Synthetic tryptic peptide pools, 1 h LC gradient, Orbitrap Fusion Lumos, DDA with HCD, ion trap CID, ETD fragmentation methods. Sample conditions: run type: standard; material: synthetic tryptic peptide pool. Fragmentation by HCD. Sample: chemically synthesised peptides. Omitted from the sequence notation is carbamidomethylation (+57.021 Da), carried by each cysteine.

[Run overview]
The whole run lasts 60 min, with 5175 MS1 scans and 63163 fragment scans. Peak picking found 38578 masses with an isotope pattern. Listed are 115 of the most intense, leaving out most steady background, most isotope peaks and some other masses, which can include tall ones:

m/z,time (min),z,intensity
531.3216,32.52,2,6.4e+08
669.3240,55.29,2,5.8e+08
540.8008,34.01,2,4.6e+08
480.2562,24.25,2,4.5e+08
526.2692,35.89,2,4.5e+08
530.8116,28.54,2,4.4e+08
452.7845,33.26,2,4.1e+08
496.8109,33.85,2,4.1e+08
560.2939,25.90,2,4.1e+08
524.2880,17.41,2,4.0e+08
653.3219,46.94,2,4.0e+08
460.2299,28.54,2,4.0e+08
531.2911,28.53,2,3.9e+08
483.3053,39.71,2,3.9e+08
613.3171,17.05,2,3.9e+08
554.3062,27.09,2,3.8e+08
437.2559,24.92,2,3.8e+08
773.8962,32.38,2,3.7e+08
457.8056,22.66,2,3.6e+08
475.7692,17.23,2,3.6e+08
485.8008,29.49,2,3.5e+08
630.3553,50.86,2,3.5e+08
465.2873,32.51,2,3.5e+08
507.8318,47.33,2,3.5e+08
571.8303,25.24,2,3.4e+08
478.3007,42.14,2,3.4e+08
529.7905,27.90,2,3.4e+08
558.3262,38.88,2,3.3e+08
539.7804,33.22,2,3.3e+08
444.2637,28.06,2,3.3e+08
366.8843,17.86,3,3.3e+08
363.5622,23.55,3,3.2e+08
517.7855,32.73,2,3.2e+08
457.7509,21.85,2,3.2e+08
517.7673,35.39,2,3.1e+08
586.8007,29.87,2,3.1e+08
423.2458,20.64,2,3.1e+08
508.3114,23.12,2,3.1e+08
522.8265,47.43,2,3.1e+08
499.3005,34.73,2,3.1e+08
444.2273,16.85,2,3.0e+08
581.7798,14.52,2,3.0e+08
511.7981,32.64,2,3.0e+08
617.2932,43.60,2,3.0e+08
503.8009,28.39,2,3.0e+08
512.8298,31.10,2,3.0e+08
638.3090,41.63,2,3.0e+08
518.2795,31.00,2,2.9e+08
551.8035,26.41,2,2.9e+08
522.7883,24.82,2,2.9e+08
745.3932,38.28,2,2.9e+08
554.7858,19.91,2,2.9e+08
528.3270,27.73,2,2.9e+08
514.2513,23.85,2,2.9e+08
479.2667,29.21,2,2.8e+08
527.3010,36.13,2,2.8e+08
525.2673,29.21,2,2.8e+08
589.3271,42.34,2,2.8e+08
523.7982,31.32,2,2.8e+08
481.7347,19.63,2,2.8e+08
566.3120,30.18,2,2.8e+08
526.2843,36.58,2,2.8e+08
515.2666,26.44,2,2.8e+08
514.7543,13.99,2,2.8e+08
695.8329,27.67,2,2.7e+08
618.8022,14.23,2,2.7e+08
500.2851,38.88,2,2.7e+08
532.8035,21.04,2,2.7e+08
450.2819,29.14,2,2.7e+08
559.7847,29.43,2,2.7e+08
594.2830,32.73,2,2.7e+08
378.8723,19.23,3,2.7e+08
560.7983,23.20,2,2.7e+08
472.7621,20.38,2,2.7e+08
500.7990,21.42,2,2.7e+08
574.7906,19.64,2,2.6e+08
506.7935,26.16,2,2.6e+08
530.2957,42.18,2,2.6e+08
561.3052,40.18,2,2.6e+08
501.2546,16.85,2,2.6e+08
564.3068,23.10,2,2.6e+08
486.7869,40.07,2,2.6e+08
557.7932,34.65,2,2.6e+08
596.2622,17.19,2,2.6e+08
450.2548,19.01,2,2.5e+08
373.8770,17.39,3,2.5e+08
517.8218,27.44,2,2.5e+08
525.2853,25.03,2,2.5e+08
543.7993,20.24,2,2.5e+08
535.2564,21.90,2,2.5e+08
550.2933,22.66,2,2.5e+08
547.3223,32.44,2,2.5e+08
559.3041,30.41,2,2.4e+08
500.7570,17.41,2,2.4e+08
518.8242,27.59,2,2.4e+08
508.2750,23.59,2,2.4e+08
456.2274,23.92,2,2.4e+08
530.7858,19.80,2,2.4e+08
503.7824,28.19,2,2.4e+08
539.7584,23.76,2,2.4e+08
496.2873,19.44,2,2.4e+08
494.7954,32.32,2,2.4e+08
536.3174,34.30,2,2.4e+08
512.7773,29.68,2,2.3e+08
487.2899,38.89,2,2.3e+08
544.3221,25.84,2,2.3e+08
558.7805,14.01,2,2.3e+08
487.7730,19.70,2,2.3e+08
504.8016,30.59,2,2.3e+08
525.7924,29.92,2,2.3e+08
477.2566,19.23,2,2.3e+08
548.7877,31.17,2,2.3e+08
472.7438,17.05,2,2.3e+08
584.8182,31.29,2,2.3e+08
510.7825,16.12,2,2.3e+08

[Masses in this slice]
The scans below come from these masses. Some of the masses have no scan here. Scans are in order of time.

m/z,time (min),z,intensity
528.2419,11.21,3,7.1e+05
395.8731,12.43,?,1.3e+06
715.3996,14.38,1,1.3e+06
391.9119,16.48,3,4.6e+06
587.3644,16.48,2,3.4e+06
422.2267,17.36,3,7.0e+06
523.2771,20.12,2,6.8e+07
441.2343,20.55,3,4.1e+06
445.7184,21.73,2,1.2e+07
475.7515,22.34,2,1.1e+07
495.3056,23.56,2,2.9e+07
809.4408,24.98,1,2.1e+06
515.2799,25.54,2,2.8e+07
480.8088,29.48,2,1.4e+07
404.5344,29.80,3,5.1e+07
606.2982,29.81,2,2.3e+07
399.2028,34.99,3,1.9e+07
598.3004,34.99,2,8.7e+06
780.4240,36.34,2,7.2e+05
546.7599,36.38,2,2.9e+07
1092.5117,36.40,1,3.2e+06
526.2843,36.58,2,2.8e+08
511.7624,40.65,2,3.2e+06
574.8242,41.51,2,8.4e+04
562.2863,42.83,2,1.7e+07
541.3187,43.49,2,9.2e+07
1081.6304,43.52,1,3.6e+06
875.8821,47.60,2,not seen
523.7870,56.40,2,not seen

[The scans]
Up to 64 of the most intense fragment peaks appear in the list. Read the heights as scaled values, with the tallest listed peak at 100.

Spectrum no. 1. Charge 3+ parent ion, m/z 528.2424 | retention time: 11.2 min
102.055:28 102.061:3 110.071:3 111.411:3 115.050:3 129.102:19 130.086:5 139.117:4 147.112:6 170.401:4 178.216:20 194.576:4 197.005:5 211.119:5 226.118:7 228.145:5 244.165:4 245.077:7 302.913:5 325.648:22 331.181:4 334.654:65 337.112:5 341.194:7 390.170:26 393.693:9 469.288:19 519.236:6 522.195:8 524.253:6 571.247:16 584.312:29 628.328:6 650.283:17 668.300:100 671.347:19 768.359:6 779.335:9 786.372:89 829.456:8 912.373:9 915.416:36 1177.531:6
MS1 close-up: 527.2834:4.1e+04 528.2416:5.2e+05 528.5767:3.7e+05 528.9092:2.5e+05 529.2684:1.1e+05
Fragment annotation: y1+ +K = 147.112 | y3+ +GH = 341.194 | y5+ +DD = 571.247 | y6+ +P = 668.300 | y6++ = 334.654 | y8+ +DE = 912.373 | b2+ +AR = 228.145 | b4+ +IQ = 469.288 | b5+ +D = 584.312 | b6+ +S = 671.347 | b7+ +D = 786.372 | b7++ = 393.693 | b8+ +E = 915.416 | y1-H2O+ = 129.102 | y1-NH3+ = 130.086 | y6-H2O++ = 325.648 | y7-H2O+ = 779.335 | y7-H2O++ = 390.170 | b2-NH3+ = 211.119 | b7-H2O+ = 768.359 | internal DE = 245.077 | internal PDDGH = 522.195 | imm. E = 102.055 | imm. H = 110.071
Peptide candidates:
1. ARIQDSDEPDDGHK: 0.99

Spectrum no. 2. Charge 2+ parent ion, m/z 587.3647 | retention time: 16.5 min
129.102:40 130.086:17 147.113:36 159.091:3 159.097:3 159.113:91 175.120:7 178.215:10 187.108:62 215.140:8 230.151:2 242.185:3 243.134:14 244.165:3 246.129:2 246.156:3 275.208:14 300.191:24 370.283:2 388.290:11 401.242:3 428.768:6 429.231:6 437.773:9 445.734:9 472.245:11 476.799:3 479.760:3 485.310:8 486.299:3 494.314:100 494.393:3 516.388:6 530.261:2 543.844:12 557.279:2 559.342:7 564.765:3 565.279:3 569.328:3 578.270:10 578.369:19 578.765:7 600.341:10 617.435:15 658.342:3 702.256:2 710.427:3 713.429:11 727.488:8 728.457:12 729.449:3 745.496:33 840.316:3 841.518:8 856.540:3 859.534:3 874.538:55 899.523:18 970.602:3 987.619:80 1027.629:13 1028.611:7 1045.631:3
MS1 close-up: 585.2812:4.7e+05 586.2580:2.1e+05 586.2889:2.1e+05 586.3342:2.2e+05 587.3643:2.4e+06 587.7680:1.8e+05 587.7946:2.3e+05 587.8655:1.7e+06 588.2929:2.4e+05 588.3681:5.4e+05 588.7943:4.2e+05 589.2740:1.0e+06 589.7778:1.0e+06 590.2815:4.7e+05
Fragment annotation: y1+ +K = 147.113 | y2+ +K = 275.208 | y3+ +L = 388.290 | y4+ +K = 516.388 | y5+ +T = 617.435 | y6+ +Q = 745.496 | y7+ +E = 874.538 | y7++ = 437.773 | y8+ +L = 987.619 | y8++ = 494.314 | y9++ +V = 543.844 | b2+ +SV = 187.108 | b3+ +L = 300.191 | b4+ +E = 429.231 | b6+ +QT = 658.342 | b8+ +KL = 899.523 | b9+ +K = 1027.629 | y1-H2O+ = 129.102 | y1-NH3+ = 130.086 | y3-H2O+ = 370.283 | y6-H2O+ = 727.488 | y7-H2O++ = 428.768 | y8-NH3+ = 970.602 | y8-H2O++ = 485.310 | a2+ = 159.113 | a4+ = 401.242 | internal LE-CO = 215.140 | internal TK = 230.151 | internal KL = 242.185 | internal LE = 243.134 | internal LEQT = 472.245
Peptide candidates:
1. SVLEQTKLKK: 0.99

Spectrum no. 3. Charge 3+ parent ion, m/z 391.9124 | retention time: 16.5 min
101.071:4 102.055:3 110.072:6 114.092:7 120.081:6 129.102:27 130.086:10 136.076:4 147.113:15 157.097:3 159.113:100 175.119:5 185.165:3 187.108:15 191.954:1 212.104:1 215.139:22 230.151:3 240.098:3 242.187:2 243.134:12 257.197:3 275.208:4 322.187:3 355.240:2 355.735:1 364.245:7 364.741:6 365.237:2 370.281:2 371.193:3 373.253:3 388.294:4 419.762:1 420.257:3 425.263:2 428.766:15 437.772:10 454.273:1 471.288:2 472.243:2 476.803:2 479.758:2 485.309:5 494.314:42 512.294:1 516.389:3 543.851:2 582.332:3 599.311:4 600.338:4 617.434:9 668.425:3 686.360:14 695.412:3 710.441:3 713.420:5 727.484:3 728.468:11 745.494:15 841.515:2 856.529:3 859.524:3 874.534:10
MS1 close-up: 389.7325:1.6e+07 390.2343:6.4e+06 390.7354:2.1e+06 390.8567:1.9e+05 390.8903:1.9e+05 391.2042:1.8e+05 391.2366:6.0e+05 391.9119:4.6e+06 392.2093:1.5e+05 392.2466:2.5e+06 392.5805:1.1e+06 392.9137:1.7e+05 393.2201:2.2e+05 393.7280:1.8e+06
Same neutral mass as scan 2, in a different charge state and at about the same time. Shared peaks include that scan's y3+, y4+, y5+, y6+, y7+, y7++, y8++ and y9++.
Fragment annotation: y1+ +K = 147.113 | y2+ +K = 275.208 | y3+ +L = 388.294 | y4+ +K = 516.389 | y5+ +T = 617.434 | y6+ +Q = 745.494 | y6++ = 373.253 | y7+ +E = 874.534 | y7++ = 437.772 | y8++ +L = 494.314 | y9++ +V = 543.851 | b2+ +SV = 187.108 | y1-H2O+ = 129.102 | y1-NH3+ = 130.086 | y2-H2O+ = 257.197 | y3-H2O+ = 370.281 | y6-H2O+ = 727.484 | y6-NH3+ = 728.468 | y6-H2O++ = 364.245 | y6-NH3++ = 364.741 | y7-H2O+ = 856.529 | y7-H2O++ = 428.766 | y8-H2O++ = 485.309 | a2+ = 159.113 | internal LE-CO = 215.139 | internal TK = 230.151 | internal KL = 242.187 | internal LE = 243.134 | internal LEQ = 371.193 | internal QTKL = 471.288 | internal LEQT = 472.243 | imm. Q = 101.071 | imm. E = 102.055 | y6-NH3++ 13C = 365.237
Peptide candidates:
1. SVLEQTKLKK: 0.99

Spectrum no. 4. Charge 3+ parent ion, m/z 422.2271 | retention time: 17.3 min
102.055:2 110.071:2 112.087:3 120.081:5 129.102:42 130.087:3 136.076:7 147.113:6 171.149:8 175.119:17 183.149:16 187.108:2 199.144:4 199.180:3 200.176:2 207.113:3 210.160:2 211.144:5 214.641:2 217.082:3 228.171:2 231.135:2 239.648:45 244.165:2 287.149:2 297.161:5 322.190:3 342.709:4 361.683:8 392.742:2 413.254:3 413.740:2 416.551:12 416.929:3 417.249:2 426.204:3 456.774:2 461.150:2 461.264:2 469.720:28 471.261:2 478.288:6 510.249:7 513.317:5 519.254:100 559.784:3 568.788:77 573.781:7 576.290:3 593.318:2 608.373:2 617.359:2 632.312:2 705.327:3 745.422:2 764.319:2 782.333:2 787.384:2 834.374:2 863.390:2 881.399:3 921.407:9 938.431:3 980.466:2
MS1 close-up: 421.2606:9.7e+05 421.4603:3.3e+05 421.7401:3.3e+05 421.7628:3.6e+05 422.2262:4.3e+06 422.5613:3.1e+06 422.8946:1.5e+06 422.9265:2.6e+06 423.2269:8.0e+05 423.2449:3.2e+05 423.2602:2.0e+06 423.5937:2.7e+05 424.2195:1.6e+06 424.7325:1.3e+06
Fragment annotation: y1+ +R = 175.119 | y3+ +FR = 478.288 | y3++ = 239.648 | y4+ +D = 593.318 | y4++ = 297.161 | y5++ +E = 361.683 | y6++ +E = 426.204 | y7+ +S = 938.431 | y7++ = 469.720 | y8++ +V = 519.254 | y9++ +V = 568.788 | b2+ +KV = 228.171 | b7+ = 787.384 | y3-NH3+ = 461.264 | y3-NH3++ = 231.135 | y4-NH3+ = 576.290 | y5-NH3+ = 705.327 | y6-NH3+ = 834.374 | y7-NH3+ = 921.407 | y8-H2O++ = 510.249 | y9-H2O++ = 559.784 | b2-H2O+ = 210.160 | b2-NH3+ = 211.144 | a2+ = 200.176 | precursor-NH3+++ = 416.551 | internal VV-CO = 171.149 | internal VS = 187.108 | internal VV = 199.144 | internal SE = 217.082 | internal SEED = 461.150 | imm. E = 102.055 | imm. R-NH3 = 112.087 | imm. F = 120.081
Peptide candidates:
1. KVVSEEDFRR: 0.99

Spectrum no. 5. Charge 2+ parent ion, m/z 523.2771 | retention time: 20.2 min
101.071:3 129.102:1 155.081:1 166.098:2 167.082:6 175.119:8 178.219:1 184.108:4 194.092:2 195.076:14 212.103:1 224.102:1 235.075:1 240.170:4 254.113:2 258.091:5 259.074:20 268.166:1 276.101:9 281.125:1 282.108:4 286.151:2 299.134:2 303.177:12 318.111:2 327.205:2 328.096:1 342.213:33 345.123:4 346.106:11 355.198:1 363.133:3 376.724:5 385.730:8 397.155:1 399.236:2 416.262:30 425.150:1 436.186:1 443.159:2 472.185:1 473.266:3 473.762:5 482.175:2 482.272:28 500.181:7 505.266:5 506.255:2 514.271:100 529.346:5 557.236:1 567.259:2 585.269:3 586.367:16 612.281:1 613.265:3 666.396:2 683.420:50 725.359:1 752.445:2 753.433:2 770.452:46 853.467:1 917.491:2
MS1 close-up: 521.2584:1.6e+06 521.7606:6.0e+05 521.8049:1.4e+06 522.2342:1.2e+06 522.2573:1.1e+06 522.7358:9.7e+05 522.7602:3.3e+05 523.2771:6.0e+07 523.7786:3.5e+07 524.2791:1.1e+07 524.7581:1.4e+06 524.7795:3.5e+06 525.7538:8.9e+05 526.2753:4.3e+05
Fragment annotation: y1+ +R = 175.119 | y2+ +Q = 303.177 | y3+ +I = 416.262 | y4+ +I = 529.346 | y5+ +G = 586.367 | y6+ +P = 683.420 | y6++ = 342.213 | y7+ +S = 770.452 | y7++ = 385.730 | y8+ +M[Oxidation] = 917.491 | b2+ +QM[Oxidation] = 276.101 | b3+ +S = 363.133 | y2-NH3+ = 286.151 | y3-NH3+ = 399.236 | y6-NH3+ = 666.396 | y7-H2O+ = 752.445 | y7-NH3+ = 753.433 | y7-H2O++ = 376.724 | b2-CH4SO+ = 212.103 | b2-H2O+ = 258.091 | b2-NH3+ = 259.074 | b3-CH4SO+ = 299.134 | b3-H2O+ = 345.123 | b3-NH3+ = 346.106 | b4-NH3+ = 443.159 | b5-NH3+ = 500.181 | b6-H2O+ = 612.281 | b6-NH3+ = 613.265 | b7-H2O+ = 725.359 | a1+ = 101.071 | precursor-H2O++ = 514.271 | internal PG = 155.081 | internal M[Oxidation]S = 235.075 | internal PGI = 268.166 | internal SPGI = 355.198
Peptide candidates:
1. QM[Oxidation]SPGIIQR: 0.99

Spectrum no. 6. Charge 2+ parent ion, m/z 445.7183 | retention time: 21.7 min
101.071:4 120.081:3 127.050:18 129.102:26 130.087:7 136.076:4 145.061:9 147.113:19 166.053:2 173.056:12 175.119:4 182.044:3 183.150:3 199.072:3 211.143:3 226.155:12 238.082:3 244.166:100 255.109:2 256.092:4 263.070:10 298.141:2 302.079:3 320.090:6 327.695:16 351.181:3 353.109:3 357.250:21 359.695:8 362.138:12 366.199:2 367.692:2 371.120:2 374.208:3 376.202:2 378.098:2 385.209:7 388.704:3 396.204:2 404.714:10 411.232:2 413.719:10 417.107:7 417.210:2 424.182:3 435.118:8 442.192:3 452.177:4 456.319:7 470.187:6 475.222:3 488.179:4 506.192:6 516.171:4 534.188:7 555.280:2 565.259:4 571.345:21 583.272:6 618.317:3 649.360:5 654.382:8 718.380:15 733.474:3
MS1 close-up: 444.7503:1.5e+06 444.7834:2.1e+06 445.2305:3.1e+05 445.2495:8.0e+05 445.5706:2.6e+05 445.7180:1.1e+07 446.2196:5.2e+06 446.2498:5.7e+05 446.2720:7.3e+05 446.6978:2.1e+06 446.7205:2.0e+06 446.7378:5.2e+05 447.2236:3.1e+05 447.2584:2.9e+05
Fragment annotation: none made
Peptide candidates: not identified

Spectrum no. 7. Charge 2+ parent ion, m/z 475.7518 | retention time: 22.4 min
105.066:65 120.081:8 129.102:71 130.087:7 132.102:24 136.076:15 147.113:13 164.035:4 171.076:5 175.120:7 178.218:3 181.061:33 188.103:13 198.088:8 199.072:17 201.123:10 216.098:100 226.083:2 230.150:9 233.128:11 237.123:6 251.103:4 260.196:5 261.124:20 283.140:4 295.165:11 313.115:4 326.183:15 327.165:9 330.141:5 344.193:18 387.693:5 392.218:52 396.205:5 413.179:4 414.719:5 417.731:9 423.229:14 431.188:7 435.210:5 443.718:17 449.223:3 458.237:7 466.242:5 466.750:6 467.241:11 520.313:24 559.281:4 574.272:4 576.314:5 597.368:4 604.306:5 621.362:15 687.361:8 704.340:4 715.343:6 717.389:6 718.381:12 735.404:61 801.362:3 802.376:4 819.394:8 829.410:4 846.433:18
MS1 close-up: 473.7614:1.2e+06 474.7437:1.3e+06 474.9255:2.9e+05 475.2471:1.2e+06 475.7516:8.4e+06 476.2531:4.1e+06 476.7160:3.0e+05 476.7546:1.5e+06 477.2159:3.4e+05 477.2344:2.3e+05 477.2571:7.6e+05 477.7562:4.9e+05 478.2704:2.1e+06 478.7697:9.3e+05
Fragment annotation: y1+ +L = 132.102 | y2+ +Y = 295.165 | y3+ +P = 392.218 | y4+ +K = 520.313 | y5+ +T = 621.362 | y6+ +N = 735.404 | b2+ +SQ = 216.098 | b3+ +N = 330.141 | b4+ +T = 431.188 | b5+ +K = 559.281 | b7+ +PY = 819.394 | y6-H2O+ = 717.389 | y6-NH3+ = 718.381 | y7-NH3+ = 846.433 | y7-H2O++ = 423.229 | b2-H2O+ = 198.088 | b2-NH3+ = 199.072 | b3-NH3+ = 313.115 | b4-H2O+ = 413.179 | b7-NH3+ = 802.376 | a2+ = 188.103 | precursor-H2O++ = 466.750 | precursor-NH3++ = 467.241 | internal TK = 230.150 | internal PY-CO = 233.128 | internal PY = 261.124 | internal NTK-H2O = 326.183 | internal NTK = 344.193 | imm. Y = 136.076
Peptide candidates:
1. SQNTKPYL: 0.99

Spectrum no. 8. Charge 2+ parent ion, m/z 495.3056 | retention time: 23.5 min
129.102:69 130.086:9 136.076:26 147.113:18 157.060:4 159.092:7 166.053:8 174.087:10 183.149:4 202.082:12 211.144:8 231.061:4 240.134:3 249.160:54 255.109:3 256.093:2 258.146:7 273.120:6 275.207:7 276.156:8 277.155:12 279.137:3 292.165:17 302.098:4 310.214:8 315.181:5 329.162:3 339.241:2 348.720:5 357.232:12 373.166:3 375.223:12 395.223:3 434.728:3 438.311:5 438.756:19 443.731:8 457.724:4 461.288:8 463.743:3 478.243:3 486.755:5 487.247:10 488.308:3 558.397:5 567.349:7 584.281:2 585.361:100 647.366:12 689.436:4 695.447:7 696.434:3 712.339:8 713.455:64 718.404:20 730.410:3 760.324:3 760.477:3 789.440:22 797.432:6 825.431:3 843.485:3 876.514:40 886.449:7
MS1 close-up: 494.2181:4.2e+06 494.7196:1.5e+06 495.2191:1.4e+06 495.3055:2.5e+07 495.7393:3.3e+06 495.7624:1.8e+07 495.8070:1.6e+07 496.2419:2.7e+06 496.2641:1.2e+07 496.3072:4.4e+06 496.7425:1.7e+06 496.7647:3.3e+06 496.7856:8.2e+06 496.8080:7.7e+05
Fragment annotation: y1+ +K = 147.113 | y2+ +E = 276.156 | y3+ +V = 375.223 | y4+ +I = 488.308 | y5+ +P = 585.361 | y6+ +K = 713.455 | y6++ = 357.232 | y7+ +Y = 876.514 | b2+ +IY = 277.155 | y1-H2O+ = 129.102 | y1-NH3+ = 130.086 | y2-H2O+ = 258.146 | y5-H2O+ = 567.349 | y6-H2O+ = 695.447 | a2+ = 249.160 | internal PI-CO = 183.149 | internal PI = 211.144 | internal YK = 292.165 | internal PIV = 310.214 | internal KPI = 339.241 | internal KPIV = 438.311 | imm. Y = 136.076
Peptide candidates:
1. IYKPIVEK: 0.99

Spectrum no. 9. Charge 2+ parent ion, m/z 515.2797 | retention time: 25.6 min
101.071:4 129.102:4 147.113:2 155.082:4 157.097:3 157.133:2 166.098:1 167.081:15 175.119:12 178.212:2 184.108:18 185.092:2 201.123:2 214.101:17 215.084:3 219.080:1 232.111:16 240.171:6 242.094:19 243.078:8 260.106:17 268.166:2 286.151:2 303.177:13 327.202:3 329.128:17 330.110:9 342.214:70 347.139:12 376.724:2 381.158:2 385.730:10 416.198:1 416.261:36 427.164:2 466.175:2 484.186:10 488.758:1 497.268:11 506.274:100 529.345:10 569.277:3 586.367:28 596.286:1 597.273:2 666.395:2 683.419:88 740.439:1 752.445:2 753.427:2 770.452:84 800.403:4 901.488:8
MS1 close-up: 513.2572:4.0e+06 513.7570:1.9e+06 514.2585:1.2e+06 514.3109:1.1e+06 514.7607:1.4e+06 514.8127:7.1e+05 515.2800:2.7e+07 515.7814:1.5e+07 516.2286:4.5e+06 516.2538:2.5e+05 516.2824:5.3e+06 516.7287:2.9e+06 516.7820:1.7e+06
Compared with scan 5, this peptide measures about 15.99 Da lighter. Recurring here: scan 5's y2+, y3+, y4+, y5+, y6+, y6++, y7+ and y7++. Shifted by that mass: that scan's b2+ to 260.106, b3+ to 347.139, y8+ to 901.488.
Fragment annotation: y1+ +R = 175.119 | y2+ +Q = 303.177 | y3+ +I = 416.261 | y4+ +I = 529.345 | y5+ +G = 586.367 | y6+ +P = 683.419 | y6++ = 342.214 | y7+ +S = 770.452 | y7++ = 385.730 | y8+ +M = 901.488 | b2+ +QM = 260.106 | b3+ +S = 347.139 | y2-NH3+ = 286.151 | y6-NH3+ = 666.395 | y7-H2O+ = 752.445 | y7-NH3+ = 753.427 | y7-H2O++ = 376.724 | b2-H2O+ = 242.094 | b2-NH3+ = 243.078 | b3-H2O+ = 329.128 | b3-NH3+ = 330.110 | b4-NH3+ = 427.164 | b5-NH3+ = 484.186 | b6-H2O+ = 596.286 | b6-NH3+ = 597.273 | a1+ = 101.071 | a2+ = 232.111 | precursor-H2O++ = 506.274 | internal PG = 155.082 | internal SP-CO = 157.097 | internal SP-H2O = 167.081 | internal SP = 185.092 | internal MS = 219.080 | internal PGI = 268.166
Peptide candidates:
1. QMSPGIIQR: 0.99

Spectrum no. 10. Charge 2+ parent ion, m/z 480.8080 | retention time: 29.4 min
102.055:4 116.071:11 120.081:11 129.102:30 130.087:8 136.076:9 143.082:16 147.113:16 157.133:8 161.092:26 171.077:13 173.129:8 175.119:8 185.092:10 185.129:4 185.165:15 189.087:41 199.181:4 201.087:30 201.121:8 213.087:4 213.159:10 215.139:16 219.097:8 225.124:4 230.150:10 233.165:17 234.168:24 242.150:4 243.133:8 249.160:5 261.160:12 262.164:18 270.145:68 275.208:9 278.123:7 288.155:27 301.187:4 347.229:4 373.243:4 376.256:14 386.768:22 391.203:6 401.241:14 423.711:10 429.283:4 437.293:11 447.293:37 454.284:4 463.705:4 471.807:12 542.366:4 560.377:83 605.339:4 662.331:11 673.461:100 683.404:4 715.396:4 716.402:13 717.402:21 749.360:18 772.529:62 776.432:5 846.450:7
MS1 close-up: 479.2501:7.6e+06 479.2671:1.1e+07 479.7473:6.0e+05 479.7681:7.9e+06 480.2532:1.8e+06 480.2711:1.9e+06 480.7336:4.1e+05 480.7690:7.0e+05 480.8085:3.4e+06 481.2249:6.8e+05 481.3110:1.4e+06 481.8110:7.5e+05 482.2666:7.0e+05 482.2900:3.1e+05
Fragment annotation: y1+ +K = 147.113 | y2+ +K = 275.208 | y3+ +T = 376.256 | y4+ +A = 447.293 | y5+ +I = 560.377 | y6+ +I = 673.461 | y7+ +V = 772.529 | y7++ = 386.768 | y8++ +T = 437.293 | b2+ +ST = 189.087 | b3+ +V = 288.155 | b4+ +I = 401.241 | y1-H2O+ = 129.102 | y1-NH3+ = 130.087 | y4-H2O+ = 429.283 | y5-H2O+ = 542.366 | b2-H2O+ = 171.077 | b3-H2O+ = 270.145 | a2+ = 161.092 | a4+ = 373.243 | precursor-H2O++ = 471.807 | internal IA-CO = 157.133 | internal TV-CO = 173.129 | internal IA = 185.129 | internal VI-CO = 185.165 | internal TV = 201.121 | internal VI = 213.159 | internal TK = 230.150 | internal ATK = 301.187
Peptide candidates:
1. STVIIATKK: 0.99

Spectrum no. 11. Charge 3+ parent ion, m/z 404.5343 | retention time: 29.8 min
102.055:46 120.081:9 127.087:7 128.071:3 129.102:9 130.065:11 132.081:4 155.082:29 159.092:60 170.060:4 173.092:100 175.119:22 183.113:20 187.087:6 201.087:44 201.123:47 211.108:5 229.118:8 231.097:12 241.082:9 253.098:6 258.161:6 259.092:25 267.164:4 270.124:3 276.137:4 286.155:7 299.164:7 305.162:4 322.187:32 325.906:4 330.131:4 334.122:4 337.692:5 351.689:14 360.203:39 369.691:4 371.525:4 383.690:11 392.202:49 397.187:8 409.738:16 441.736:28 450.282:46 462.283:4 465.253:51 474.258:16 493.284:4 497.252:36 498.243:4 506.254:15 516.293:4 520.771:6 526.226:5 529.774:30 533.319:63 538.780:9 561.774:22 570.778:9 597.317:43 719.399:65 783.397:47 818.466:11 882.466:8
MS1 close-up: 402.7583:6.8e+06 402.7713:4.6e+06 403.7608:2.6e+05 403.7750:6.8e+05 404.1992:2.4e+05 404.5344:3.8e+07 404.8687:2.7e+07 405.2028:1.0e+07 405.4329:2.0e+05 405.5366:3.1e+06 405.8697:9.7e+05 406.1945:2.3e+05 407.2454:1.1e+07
Fragment annotation: y1+ +R = 175.119 | y2+ +F = 322.187 | y3+ +K = 450.282 | y4+ +M[Oxidation] = 597.317 | y4++ = 299.164 | y5+ +W = 783.397 | y5++ = 392.202 | y6+ +V = 882.466 | y6++ = 441.736 | y7++ +E = 506.254 | y8++ +E = 570.778 | b2+ +AE = 201.087 | b3+ +E = 330.131 | y2-NH3+ = 305.162 | y4-CH4SO+ = 533.319 | y4-CH4SO++ = 267.164 | y5-CH4SO+ = 719.399 | y5-CH4SO++ = 360.203 | y5-NH3++ = 383.690 | y6-CH4SO+ = 818.466 | y6-CH4SO++ = 409.738 | y7-CH4SO++ = 474.258 | y7-H2O++ = 497.252 | y8-CH4SO++ = 538.780 | y8-H2O++ = 561.774 | a2+ = 173.092 | internal EV-CO = 201.123 | internal EV-H2O = 211.108 | internal EV = 229.118 | internal EE-CO = 231.097 | internal EE-H2O = 241.082 | internal VW-CO = 258.161 | internal EE = 259.092 | internal M[Oxidation]K = 276.137 | internal VW = 286.155 | internal WM[Oxidation] = 334.122 | imm. E = 102.055 | imm. F = 120.081 | imm. W = 159.092
Peptide candidates:
1. AEEVWM[Oxidation]KFR: 0.99

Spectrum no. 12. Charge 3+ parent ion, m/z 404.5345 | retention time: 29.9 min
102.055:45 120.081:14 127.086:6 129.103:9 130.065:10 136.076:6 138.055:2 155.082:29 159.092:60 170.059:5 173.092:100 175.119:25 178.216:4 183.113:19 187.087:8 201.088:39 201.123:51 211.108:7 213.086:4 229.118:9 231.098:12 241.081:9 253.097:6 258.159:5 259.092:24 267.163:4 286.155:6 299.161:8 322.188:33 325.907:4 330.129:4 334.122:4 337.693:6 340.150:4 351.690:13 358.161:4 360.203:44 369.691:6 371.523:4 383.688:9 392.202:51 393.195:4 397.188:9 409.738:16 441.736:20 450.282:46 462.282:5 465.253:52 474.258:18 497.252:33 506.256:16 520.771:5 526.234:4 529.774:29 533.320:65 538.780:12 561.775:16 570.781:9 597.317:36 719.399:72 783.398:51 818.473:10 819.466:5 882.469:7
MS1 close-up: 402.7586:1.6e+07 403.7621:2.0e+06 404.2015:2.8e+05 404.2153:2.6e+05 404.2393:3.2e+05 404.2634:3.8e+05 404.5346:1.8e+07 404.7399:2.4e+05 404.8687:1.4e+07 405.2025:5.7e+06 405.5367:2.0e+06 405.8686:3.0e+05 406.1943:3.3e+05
The same precursor as scan 11 and at about the same time. Shared peaks include scan 11's y4+, y4++, y5+, y5++, y6+, y6++, y7++ and y8++.
Fragment annotation: y1+ +R = 175.119 | y2+ +F = 322.188 | y3+ +K = 450.282 | y4+ +M[Oxidation] = 597.317 | y4++ = 299.161 | y5+ +W = 783.398 | y5++ = 392.202 | y6+ +V = 882.469 | y6++ = 441.736 | y7++ +E = 506.256 | y8++ +E = 570.781 | b2+ +AE = 201.088 | b3+ +E = 330.129 | y4-CH4SO+ = 533.320 | y4-CH4SO++ = 267.163 | y5-CH4SO+ = 719.399 | y5-CH4SO++ = 360.203 | y5-NH3++ = 383.688 | y6-CH4SO+ = 818.473 | y6-CH4SO++ = 409.738 | y7-CH4SO++ = 474.258 | y7-H2O++ = 497.252 | y8-CH4SO++ = 538.780 | y8-H2O++ = 561.775 | a2+ = 173.092 | internal EV-CO = 201.123 | internal EV-H2O = 211.108 | internal EV = 229.118 | internal EE-CO = 231.098 | internal EE-H2O = 241.081 | internal VW-CO = 258.159 | internal EE = 259.092 | internal VW = 286.155 | internal WM[Oxidation] = 334.122 | internal EEV-H2O = 340.150 | internal EEV = 358.161 | imm. E = 102.055 | imm. F = 120.081 | imm. W = 159.092 | y6-CH4SO+ 13C = 819.466
Peptide candidates:
1. AEEVWM[Oxidation]KFR: 0.99

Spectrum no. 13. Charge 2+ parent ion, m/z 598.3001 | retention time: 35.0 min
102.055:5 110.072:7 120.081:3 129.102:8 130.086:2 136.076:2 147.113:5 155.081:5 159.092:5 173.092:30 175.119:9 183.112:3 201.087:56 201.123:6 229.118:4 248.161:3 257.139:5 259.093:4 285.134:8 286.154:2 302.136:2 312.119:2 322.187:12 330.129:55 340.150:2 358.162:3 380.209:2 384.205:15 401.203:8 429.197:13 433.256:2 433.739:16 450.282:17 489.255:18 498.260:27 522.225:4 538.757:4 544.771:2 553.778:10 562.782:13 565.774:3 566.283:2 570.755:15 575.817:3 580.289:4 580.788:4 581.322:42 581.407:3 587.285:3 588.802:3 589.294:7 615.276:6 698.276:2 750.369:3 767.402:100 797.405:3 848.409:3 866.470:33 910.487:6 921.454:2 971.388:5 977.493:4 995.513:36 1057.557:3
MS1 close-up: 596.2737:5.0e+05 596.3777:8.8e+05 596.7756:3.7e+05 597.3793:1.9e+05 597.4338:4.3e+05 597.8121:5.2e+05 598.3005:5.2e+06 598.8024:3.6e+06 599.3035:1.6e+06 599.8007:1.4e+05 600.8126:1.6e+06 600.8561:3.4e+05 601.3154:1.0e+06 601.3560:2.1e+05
Compared with scan 11, this peptide measures about 16.00 Da lighter. Shared peaks include scan 11's b2+, b3+, y1+, y2+ and y3+. Moved by the same mass, divided by the ion's charge: that scan's y4+ to 581.322, y5+ to 767.402, y5++ to 384.205, y6+ to 866.470, y6++ to 433.739.
Fragment annotation: y1+ +R = 175.119 | y2+ +F = 322.187 | y3+ +K = 450.282 | y4+ +M = 581.322 | y5+ +W = 767.402 | y5++ = 384.205 | y6+ +V = 866.470 | y6++ = 433.739 | y7+ +E = 995.513 | y7++ = 498.260 | y8++ +E = 562.782 | b2+ +AE = 201.087 | b3+ +E = 330.129 | b4+ +V = 429.197 | b5+ +W = 615.276 | y3-NH3+ = 433.256 | y5-NH3+ = 750.369 | y7-H2O+ = 977.493 | y7-H2O++ = 489.255 | y8-H2O++ = 553.778 | b3-H2O+ = 312.119 | a2+ = 173.092 | a3+ = 302.136 | a4+ = 401.203 | a5+ = 587.285 | precursor-H2O++ = 589.294 | internal EV-CO = 201.123 | internal EV = 229.118 | internal EE = 259.093 | internal VW = 286.154 | internal EEV-H2O = 340.150 | internal EEV = 358.162 | imm. E = 102.055 | imm. F = 120.081 | imm. W = 159.092
Peptide candidates:
1. AEEVWMKFR: 0.99

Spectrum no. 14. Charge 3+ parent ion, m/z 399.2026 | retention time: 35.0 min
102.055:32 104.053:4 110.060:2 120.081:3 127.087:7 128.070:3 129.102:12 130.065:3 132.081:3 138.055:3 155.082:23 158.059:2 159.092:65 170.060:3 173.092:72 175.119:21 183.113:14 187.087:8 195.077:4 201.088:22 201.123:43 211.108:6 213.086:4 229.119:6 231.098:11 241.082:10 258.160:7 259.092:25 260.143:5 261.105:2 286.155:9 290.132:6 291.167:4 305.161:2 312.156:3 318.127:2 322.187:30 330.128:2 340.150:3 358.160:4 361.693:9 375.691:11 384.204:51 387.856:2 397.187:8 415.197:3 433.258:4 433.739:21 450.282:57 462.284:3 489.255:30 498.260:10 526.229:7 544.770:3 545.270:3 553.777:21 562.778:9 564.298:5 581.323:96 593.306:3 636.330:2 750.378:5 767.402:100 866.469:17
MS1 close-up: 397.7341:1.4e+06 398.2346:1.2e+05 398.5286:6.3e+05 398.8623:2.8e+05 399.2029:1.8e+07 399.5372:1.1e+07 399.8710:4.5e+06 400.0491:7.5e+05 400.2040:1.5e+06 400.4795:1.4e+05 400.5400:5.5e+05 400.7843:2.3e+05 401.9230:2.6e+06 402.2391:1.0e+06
The same neutral mass as scan 13, at another charge and at about the same time. The peaks in common include scan 13's y3+, y4+, y5+, y5++, y6+, y6++, y7++ and y8++.
Fragment annotation: y1+ +R = 175.119 | y2+ +F = 322.187 | y3+ +K = 450.282 | y4+ +M = 581.323 | y4++ = 291.167 | y5+ +W = 767.402 | y5++ = 384.204 | y6+ +V = 866.469 | y6++ = 433.739 | y7++ +E = 498.260 | y8++ +E = 562.778 | b2+ +AE = 201.088 | b3+ +E = 330.128 | y2-NH3+ = 305.161 | y3-NH3+ = 433.258 | y4-NH3+ = 564.298 | y5-NH3+ = 750.378 | y5-NH3++ = 375.691 | y7-H2O++ = 489.255 | y8-H2O++ = 553.777 | a2+ = 173.092 | internal EV-CO = 201.123 | internal EV-H2O = 211.108 | internal EV = 229.119 | internal EE-CO = 231.098 | internal EE-H2O = 241.082 | internal VW-CO = 258.160 | internal EE = 259.092 | internal MK = 260.143 | internal VW = 286.155 | internal WM-CO = 290.132 | internal WM = 318.127 | internal EEV-H2O = 340.150 | internal EEV = 358.160 | internal EVW-H2O = 397.187 | internal EVW = 415.197 | imm. E = 102.055 | imm. M = 104.053 | imm. F = 120.081 | imm. W = 159.092
Peptide candidates:
1. AEEVWMKFR: 0.99

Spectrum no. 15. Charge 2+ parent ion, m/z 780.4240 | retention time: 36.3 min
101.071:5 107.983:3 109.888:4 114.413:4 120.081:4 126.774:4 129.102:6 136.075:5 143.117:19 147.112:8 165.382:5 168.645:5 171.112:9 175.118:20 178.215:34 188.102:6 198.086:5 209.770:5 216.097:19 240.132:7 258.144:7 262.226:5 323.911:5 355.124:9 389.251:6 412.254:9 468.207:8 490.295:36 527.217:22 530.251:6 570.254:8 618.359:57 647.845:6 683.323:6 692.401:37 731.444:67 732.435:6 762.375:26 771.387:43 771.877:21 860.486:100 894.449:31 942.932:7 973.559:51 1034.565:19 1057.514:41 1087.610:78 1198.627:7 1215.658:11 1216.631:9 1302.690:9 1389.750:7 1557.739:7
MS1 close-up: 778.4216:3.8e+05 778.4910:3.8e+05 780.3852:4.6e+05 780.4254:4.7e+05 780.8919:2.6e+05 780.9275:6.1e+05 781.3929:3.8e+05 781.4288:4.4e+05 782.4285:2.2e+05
Fragment annotation: y1+ +R = 175.118 | y3+ +TL = 389.251 | y4+ +T = 490.295 | y5+ +Q = 618.359 | y6+ +I = 731.444 | y7+ +E = 860.486 | y8+ +L = 973.559 | y9+ +N = 1087.610 | y10+ +Q = 1215.658 | y11+ +S = 1302.690 | y12+ +S = 1389.750 | b2+ +GL = 171.112 | b3+ +S = 258.144 | y10-NH3+ = 1198.627 | b3-H2O+ = 240.132 | b6-NH3+ = 570.254 | b7-NH3+ = 683.323 | a2+ = 143.117 | internal SQ-CO = 188.102 | internal SQ-H2O = 198.086 | internal SQ = 216.097 | imm. Q = 101.071
Peptide candidates:
1. GLSSQNLEIQTTLR: 0.99

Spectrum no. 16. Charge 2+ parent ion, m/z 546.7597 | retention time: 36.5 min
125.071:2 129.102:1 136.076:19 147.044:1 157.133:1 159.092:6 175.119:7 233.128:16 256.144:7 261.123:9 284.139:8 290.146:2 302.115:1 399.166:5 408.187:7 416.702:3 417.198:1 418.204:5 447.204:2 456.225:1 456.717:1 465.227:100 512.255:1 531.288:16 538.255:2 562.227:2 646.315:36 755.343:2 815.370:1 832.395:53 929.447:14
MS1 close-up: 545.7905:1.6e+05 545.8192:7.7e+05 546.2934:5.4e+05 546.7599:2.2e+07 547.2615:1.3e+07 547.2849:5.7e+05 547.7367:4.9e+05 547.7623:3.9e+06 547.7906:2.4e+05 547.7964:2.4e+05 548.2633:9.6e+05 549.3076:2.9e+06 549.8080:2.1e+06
Fragment annotation: y1+ +R = 175.119 | y2+ +D = 290.146 | y3+ +Q = 418.204 | y4+ +L = 531.288 | y5+ +D = 646.315 | y6+ +W = 832.395 | y6++ = 416.702 | y7+ +P = 929.447 | y7++ = 465.227 | b2+ +YP = 261.123 | b3+ +W = 447.204 | b4+ +D = 562.227 | y6-NH3+ = 815.370 | y6-NH3++ = 408.187 | y7-H2O++ = 456.225 | y7-NH3++ = 456.717 | a2+ = 233.128 | internal PW-CO = 256.144 | internal PW = 284.139 | internal WD = 302.115 | internal PWD = 399.166 | internal PWDL = 512.255 | internal PWDLQD = 755.343 | imm. Y = 136.076 | imm. W = 159.092 | y6++ 13C = 417.198
Peptide candidates:
1. YPWDLQDR: 0.99

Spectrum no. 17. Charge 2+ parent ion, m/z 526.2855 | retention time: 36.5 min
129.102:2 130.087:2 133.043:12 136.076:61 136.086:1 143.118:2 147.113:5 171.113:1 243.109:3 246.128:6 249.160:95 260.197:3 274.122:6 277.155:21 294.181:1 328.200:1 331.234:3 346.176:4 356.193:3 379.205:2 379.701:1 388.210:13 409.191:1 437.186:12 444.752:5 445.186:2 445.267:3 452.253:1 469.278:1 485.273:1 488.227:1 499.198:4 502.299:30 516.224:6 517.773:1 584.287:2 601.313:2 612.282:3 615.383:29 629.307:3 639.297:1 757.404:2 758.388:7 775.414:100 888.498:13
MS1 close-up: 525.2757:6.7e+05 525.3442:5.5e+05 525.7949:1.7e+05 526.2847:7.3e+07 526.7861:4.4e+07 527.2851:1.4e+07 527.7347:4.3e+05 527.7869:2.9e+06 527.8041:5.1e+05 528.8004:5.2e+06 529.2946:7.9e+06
Fragment annotation: none made
Peptide candidates: no peptide assigned

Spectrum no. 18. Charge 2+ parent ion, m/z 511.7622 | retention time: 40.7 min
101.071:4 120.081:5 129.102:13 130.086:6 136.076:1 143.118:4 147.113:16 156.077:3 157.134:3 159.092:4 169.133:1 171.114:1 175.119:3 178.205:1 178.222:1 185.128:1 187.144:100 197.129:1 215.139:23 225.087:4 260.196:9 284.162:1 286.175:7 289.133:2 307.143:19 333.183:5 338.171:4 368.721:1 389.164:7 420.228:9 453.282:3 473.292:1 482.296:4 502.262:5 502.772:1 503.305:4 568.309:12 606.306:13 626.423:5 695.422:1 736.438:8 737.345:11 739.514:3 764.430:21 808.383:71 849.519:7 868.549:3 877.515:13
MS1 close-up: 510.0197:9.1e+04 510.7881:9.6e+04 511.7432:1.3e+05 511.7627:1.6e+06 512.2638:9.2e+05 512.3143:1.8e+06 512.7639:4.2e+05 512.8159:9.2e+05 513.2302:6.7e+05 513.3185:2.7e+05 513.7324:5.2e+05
Fragment annotation: y1+ +K = 147.113 | y2+ +C = 307.143 | y3+ +L = 420.228 | y4+ +W = 606.306 | y5+ +M = 737.345 | y6+ +A = 808.383 | b2+ +TI = 215.139 | b3+ +A = 286.175 | y1-H2O+ = 129.102 | y1-NH3+ = 130.086 | y2-H2O+ = 289.133 | b2-H2O+ = 197.129 | a2+ = 187.144 | internal IA-CO = 157.134 | internal IA = 185.128 | internal AMW = 389.164 | imm. W = 159.092
Peptide candidates:
1. TIAMWLCK: 0.99

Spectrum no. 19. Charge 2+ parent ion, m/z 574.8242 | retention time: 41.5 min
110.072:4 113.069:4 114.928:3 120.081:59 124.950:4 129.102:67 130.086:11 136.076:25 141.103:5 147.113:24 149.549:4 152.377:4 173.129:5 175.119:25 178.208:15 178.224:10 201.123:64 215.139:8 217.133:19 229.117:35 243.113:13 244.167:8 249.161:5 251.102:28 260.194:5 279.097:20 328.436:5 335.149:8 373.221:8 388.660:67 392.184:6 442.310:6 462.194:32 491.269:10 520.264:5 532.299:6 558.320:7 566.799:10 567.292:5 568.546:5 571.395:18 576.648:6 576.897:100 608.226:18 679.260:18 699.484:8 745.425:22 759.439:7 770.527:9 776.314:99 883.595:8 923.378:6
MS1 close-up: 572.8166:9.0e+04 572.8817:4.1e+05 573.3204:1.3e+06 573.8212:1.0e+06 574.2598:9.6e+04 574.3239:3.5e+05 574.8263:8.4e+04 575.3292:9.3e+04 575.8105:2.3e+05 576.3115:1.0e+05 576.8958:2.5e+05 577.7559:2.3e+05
Fragment annotation: none made
Peptide candidates: no peptide assigned

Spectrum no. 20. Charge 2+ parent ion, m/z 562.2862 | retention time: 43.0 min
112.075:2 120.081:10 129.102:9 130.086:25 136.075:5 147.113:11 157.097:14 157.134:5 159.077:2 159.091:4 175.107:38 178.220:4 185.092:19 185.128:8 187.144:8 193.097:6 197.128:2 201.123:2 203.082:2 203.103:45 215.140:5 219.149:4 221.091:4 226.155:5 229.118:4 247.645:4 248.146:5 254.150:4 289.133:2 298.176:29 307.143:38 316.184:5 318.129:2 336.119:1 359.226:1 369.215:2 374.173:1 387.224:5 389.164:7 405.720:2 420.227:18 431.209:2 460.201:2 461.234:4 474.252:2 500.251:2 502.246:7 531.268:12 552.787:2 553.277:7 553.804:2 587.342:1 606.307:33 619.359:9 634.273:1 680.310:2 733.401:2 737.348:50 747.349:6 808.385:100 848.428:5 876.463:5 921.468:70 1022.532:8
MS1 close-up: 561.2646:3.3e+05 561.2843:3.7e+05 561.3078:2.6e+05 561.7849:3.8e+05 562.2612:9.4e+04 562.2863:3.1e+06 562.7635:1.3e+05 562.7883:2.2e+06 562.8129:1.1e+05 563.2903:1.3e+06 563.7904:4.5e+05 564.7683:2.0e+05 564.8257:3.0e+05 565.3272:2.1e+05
Relative to scan 18, this peptide measures about 101.05 Da heavier. Recurring here: scan 18's y1+, y2+, y3+, y4+, y5+ and y6+. Moved by the same mass: scan 18's b2+ to 316.184 (b3+ here), b3+ to 387.224 (b4+ here).
Fragment annotation: y1+ +K = 147.113 | y2+ +C = 307.143 | y3+ +L = 420.227 | y4+ +W = 606.307 | y5+ +M = 737.348 | y6+ +A = 808.385 | y7+ +I = 921.468 | y7++ = 461.234 | b2+ +TT = 203.103 | b3+ +I = 316.184 | b4+ +A = 387.224 | y1-H2O+ = 129.102 | y1-NH3+ = 130.086 | y2-H2O+ = 289.133 | b2-H2O+ = 185.092 | b3-H2O+ = 298.176 | b4-H2O+ = 369.215 | b5-H2O+ = 500.251 | a2+ = 175.107 | a4+ = 359.226 | precursor-H2O++ = 553.277 | internal IA-CO = 157.134 | internal IA = 185.128 | internal TI-CO = 187.144 | internal TI-H2O = 197.128 | internal AM = 203.082 | internal TI = 215.140 | internal MW = 318.129 | internal AMW = 389.164 | internal MWL = 431.209 | internal WLC = 460.201 | internal IAMW = 502.246 | imm. W = 159.091
Peptide candidates:
1. TTIAMWLCK: 0.99

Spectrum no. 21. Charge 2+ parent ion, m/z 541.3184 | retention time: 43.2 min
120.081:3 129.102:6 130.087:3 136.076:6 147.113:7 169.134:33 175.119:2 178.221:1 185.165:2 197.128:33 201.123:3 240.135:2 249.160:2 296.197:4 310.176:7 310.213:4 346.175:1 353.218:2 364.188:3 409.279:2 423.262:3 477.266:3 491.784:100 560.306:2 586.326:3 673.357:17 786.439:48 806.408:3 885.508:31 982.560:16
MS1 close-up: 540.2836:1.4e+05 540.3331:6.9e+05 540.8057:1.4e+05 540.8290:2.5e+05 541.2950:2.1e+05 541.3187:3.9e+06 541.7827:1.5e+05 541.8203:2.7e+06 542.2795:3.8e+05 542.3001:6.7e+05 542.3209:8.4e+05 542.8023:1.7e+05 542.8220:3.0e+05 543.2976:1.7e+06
Fragment annotation: y1+ +K = 147.113 | y2+ +Y = 310.176 | y3+ +L = 423.262 | y4+ +Y = 586.326 | y5+ +S = 673.357 | y6+ +L = 786.439 | y7+ +V = 885.508 | y8+ +P = 982.560 | y8++ = 491.784 | b2+ +VP = 197.128 | b3+ +V = 296.197 | b4+ +L = 409.279 | y1-H2O+ = 129.102 | y1-NH3+ = 130.087 | a2+ = 169.134 | internal LS = 201.123 | internal PVL = 310.213 | internal LSY-H2O = 346.175 | internal LSY = 364.188 | internal LSYL = 477.266 | internal PVLSY = 560.306 | imm. Y = 136.076
Peptide candidates:
1. VPVLSYLYK: 0.99

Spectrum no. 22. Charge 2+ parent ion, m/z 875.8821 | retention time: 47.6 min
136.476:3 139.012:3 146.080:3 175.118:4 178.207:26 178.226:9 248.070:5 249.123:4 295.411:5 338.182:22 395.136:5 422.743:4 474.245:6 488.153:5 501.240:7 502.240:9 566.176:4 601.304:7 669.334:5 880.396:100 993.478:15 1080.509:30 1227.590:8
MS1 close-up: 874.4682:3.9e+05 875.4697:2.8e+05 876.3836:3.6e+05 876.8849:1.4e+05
Fragment annotation: y1+ +R = 175.118 | y2+ +Y = 338.182 | y7+ = 880.396 | y8+ +L = 993.478 | y9+ +S = 1080.509 | y10+ +F = 1227.590 | a2+ = 249.123 | internal SC = 248.070 | internal FSC = 395.136
Peptide candidates:
1. EFSCFSLPSGWDYR: 0.90

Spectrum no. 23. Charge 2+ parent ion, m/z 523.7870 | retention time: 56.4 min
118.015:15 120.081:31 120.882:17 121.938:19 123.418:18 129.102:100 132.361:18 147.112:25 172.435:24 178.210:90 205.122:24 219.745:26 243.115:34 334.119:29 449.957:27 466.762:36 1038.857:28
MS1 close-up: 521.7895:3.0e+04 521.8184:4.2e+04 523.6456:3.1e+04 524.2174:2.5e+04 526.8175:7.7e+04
Fragment annotation: none made
Peptide candidates: no peptide assigned

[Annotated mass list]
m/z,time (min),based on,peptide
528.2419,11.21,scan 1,ARIQDSDEPDDGHK
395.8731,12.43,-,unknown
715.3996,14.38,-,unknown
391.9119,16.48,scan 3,SVLEQTKLKK
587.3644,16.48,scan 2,SVLEQTKLKK
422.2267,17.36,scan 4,KVVSEEDFRR
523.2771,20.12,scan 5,QM[Oxidation]SPGIIQR
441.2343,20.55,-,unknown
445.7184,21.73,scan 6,unknown
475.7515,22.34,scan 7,SQNTKPYL
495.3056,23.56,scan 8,IYKPIVEK
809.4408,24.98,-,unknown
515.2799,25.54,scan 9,QMSPGIIQR
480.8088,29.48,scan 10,STVIIATKK
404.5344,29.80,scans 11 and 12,AEEVWM[Oxidation]KFR
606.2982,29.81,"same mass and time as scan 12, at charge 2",AEEVWM[Oxidation]KFR
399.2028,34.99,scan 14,AEEVWMKFR
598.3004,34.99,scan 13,AEEVWMKFR
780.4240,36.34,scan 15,GLSSQNLEIQTTLR
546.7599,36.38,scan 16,YPWDLQDR
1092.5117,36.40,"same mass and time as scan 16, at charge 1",YPWDLQDR
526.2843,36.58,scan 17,unknown
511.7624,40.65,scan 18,TIAMWLCK
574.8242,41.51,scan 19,unknown
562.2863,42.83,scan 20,TTIAMWLCK
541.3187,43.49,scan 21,VPVLSYLYK
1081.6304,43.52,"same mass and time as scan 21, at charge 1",VPVLSYLYK
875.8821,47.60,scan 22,EFSCFSLPSGWDYR
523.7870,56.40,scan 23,unknown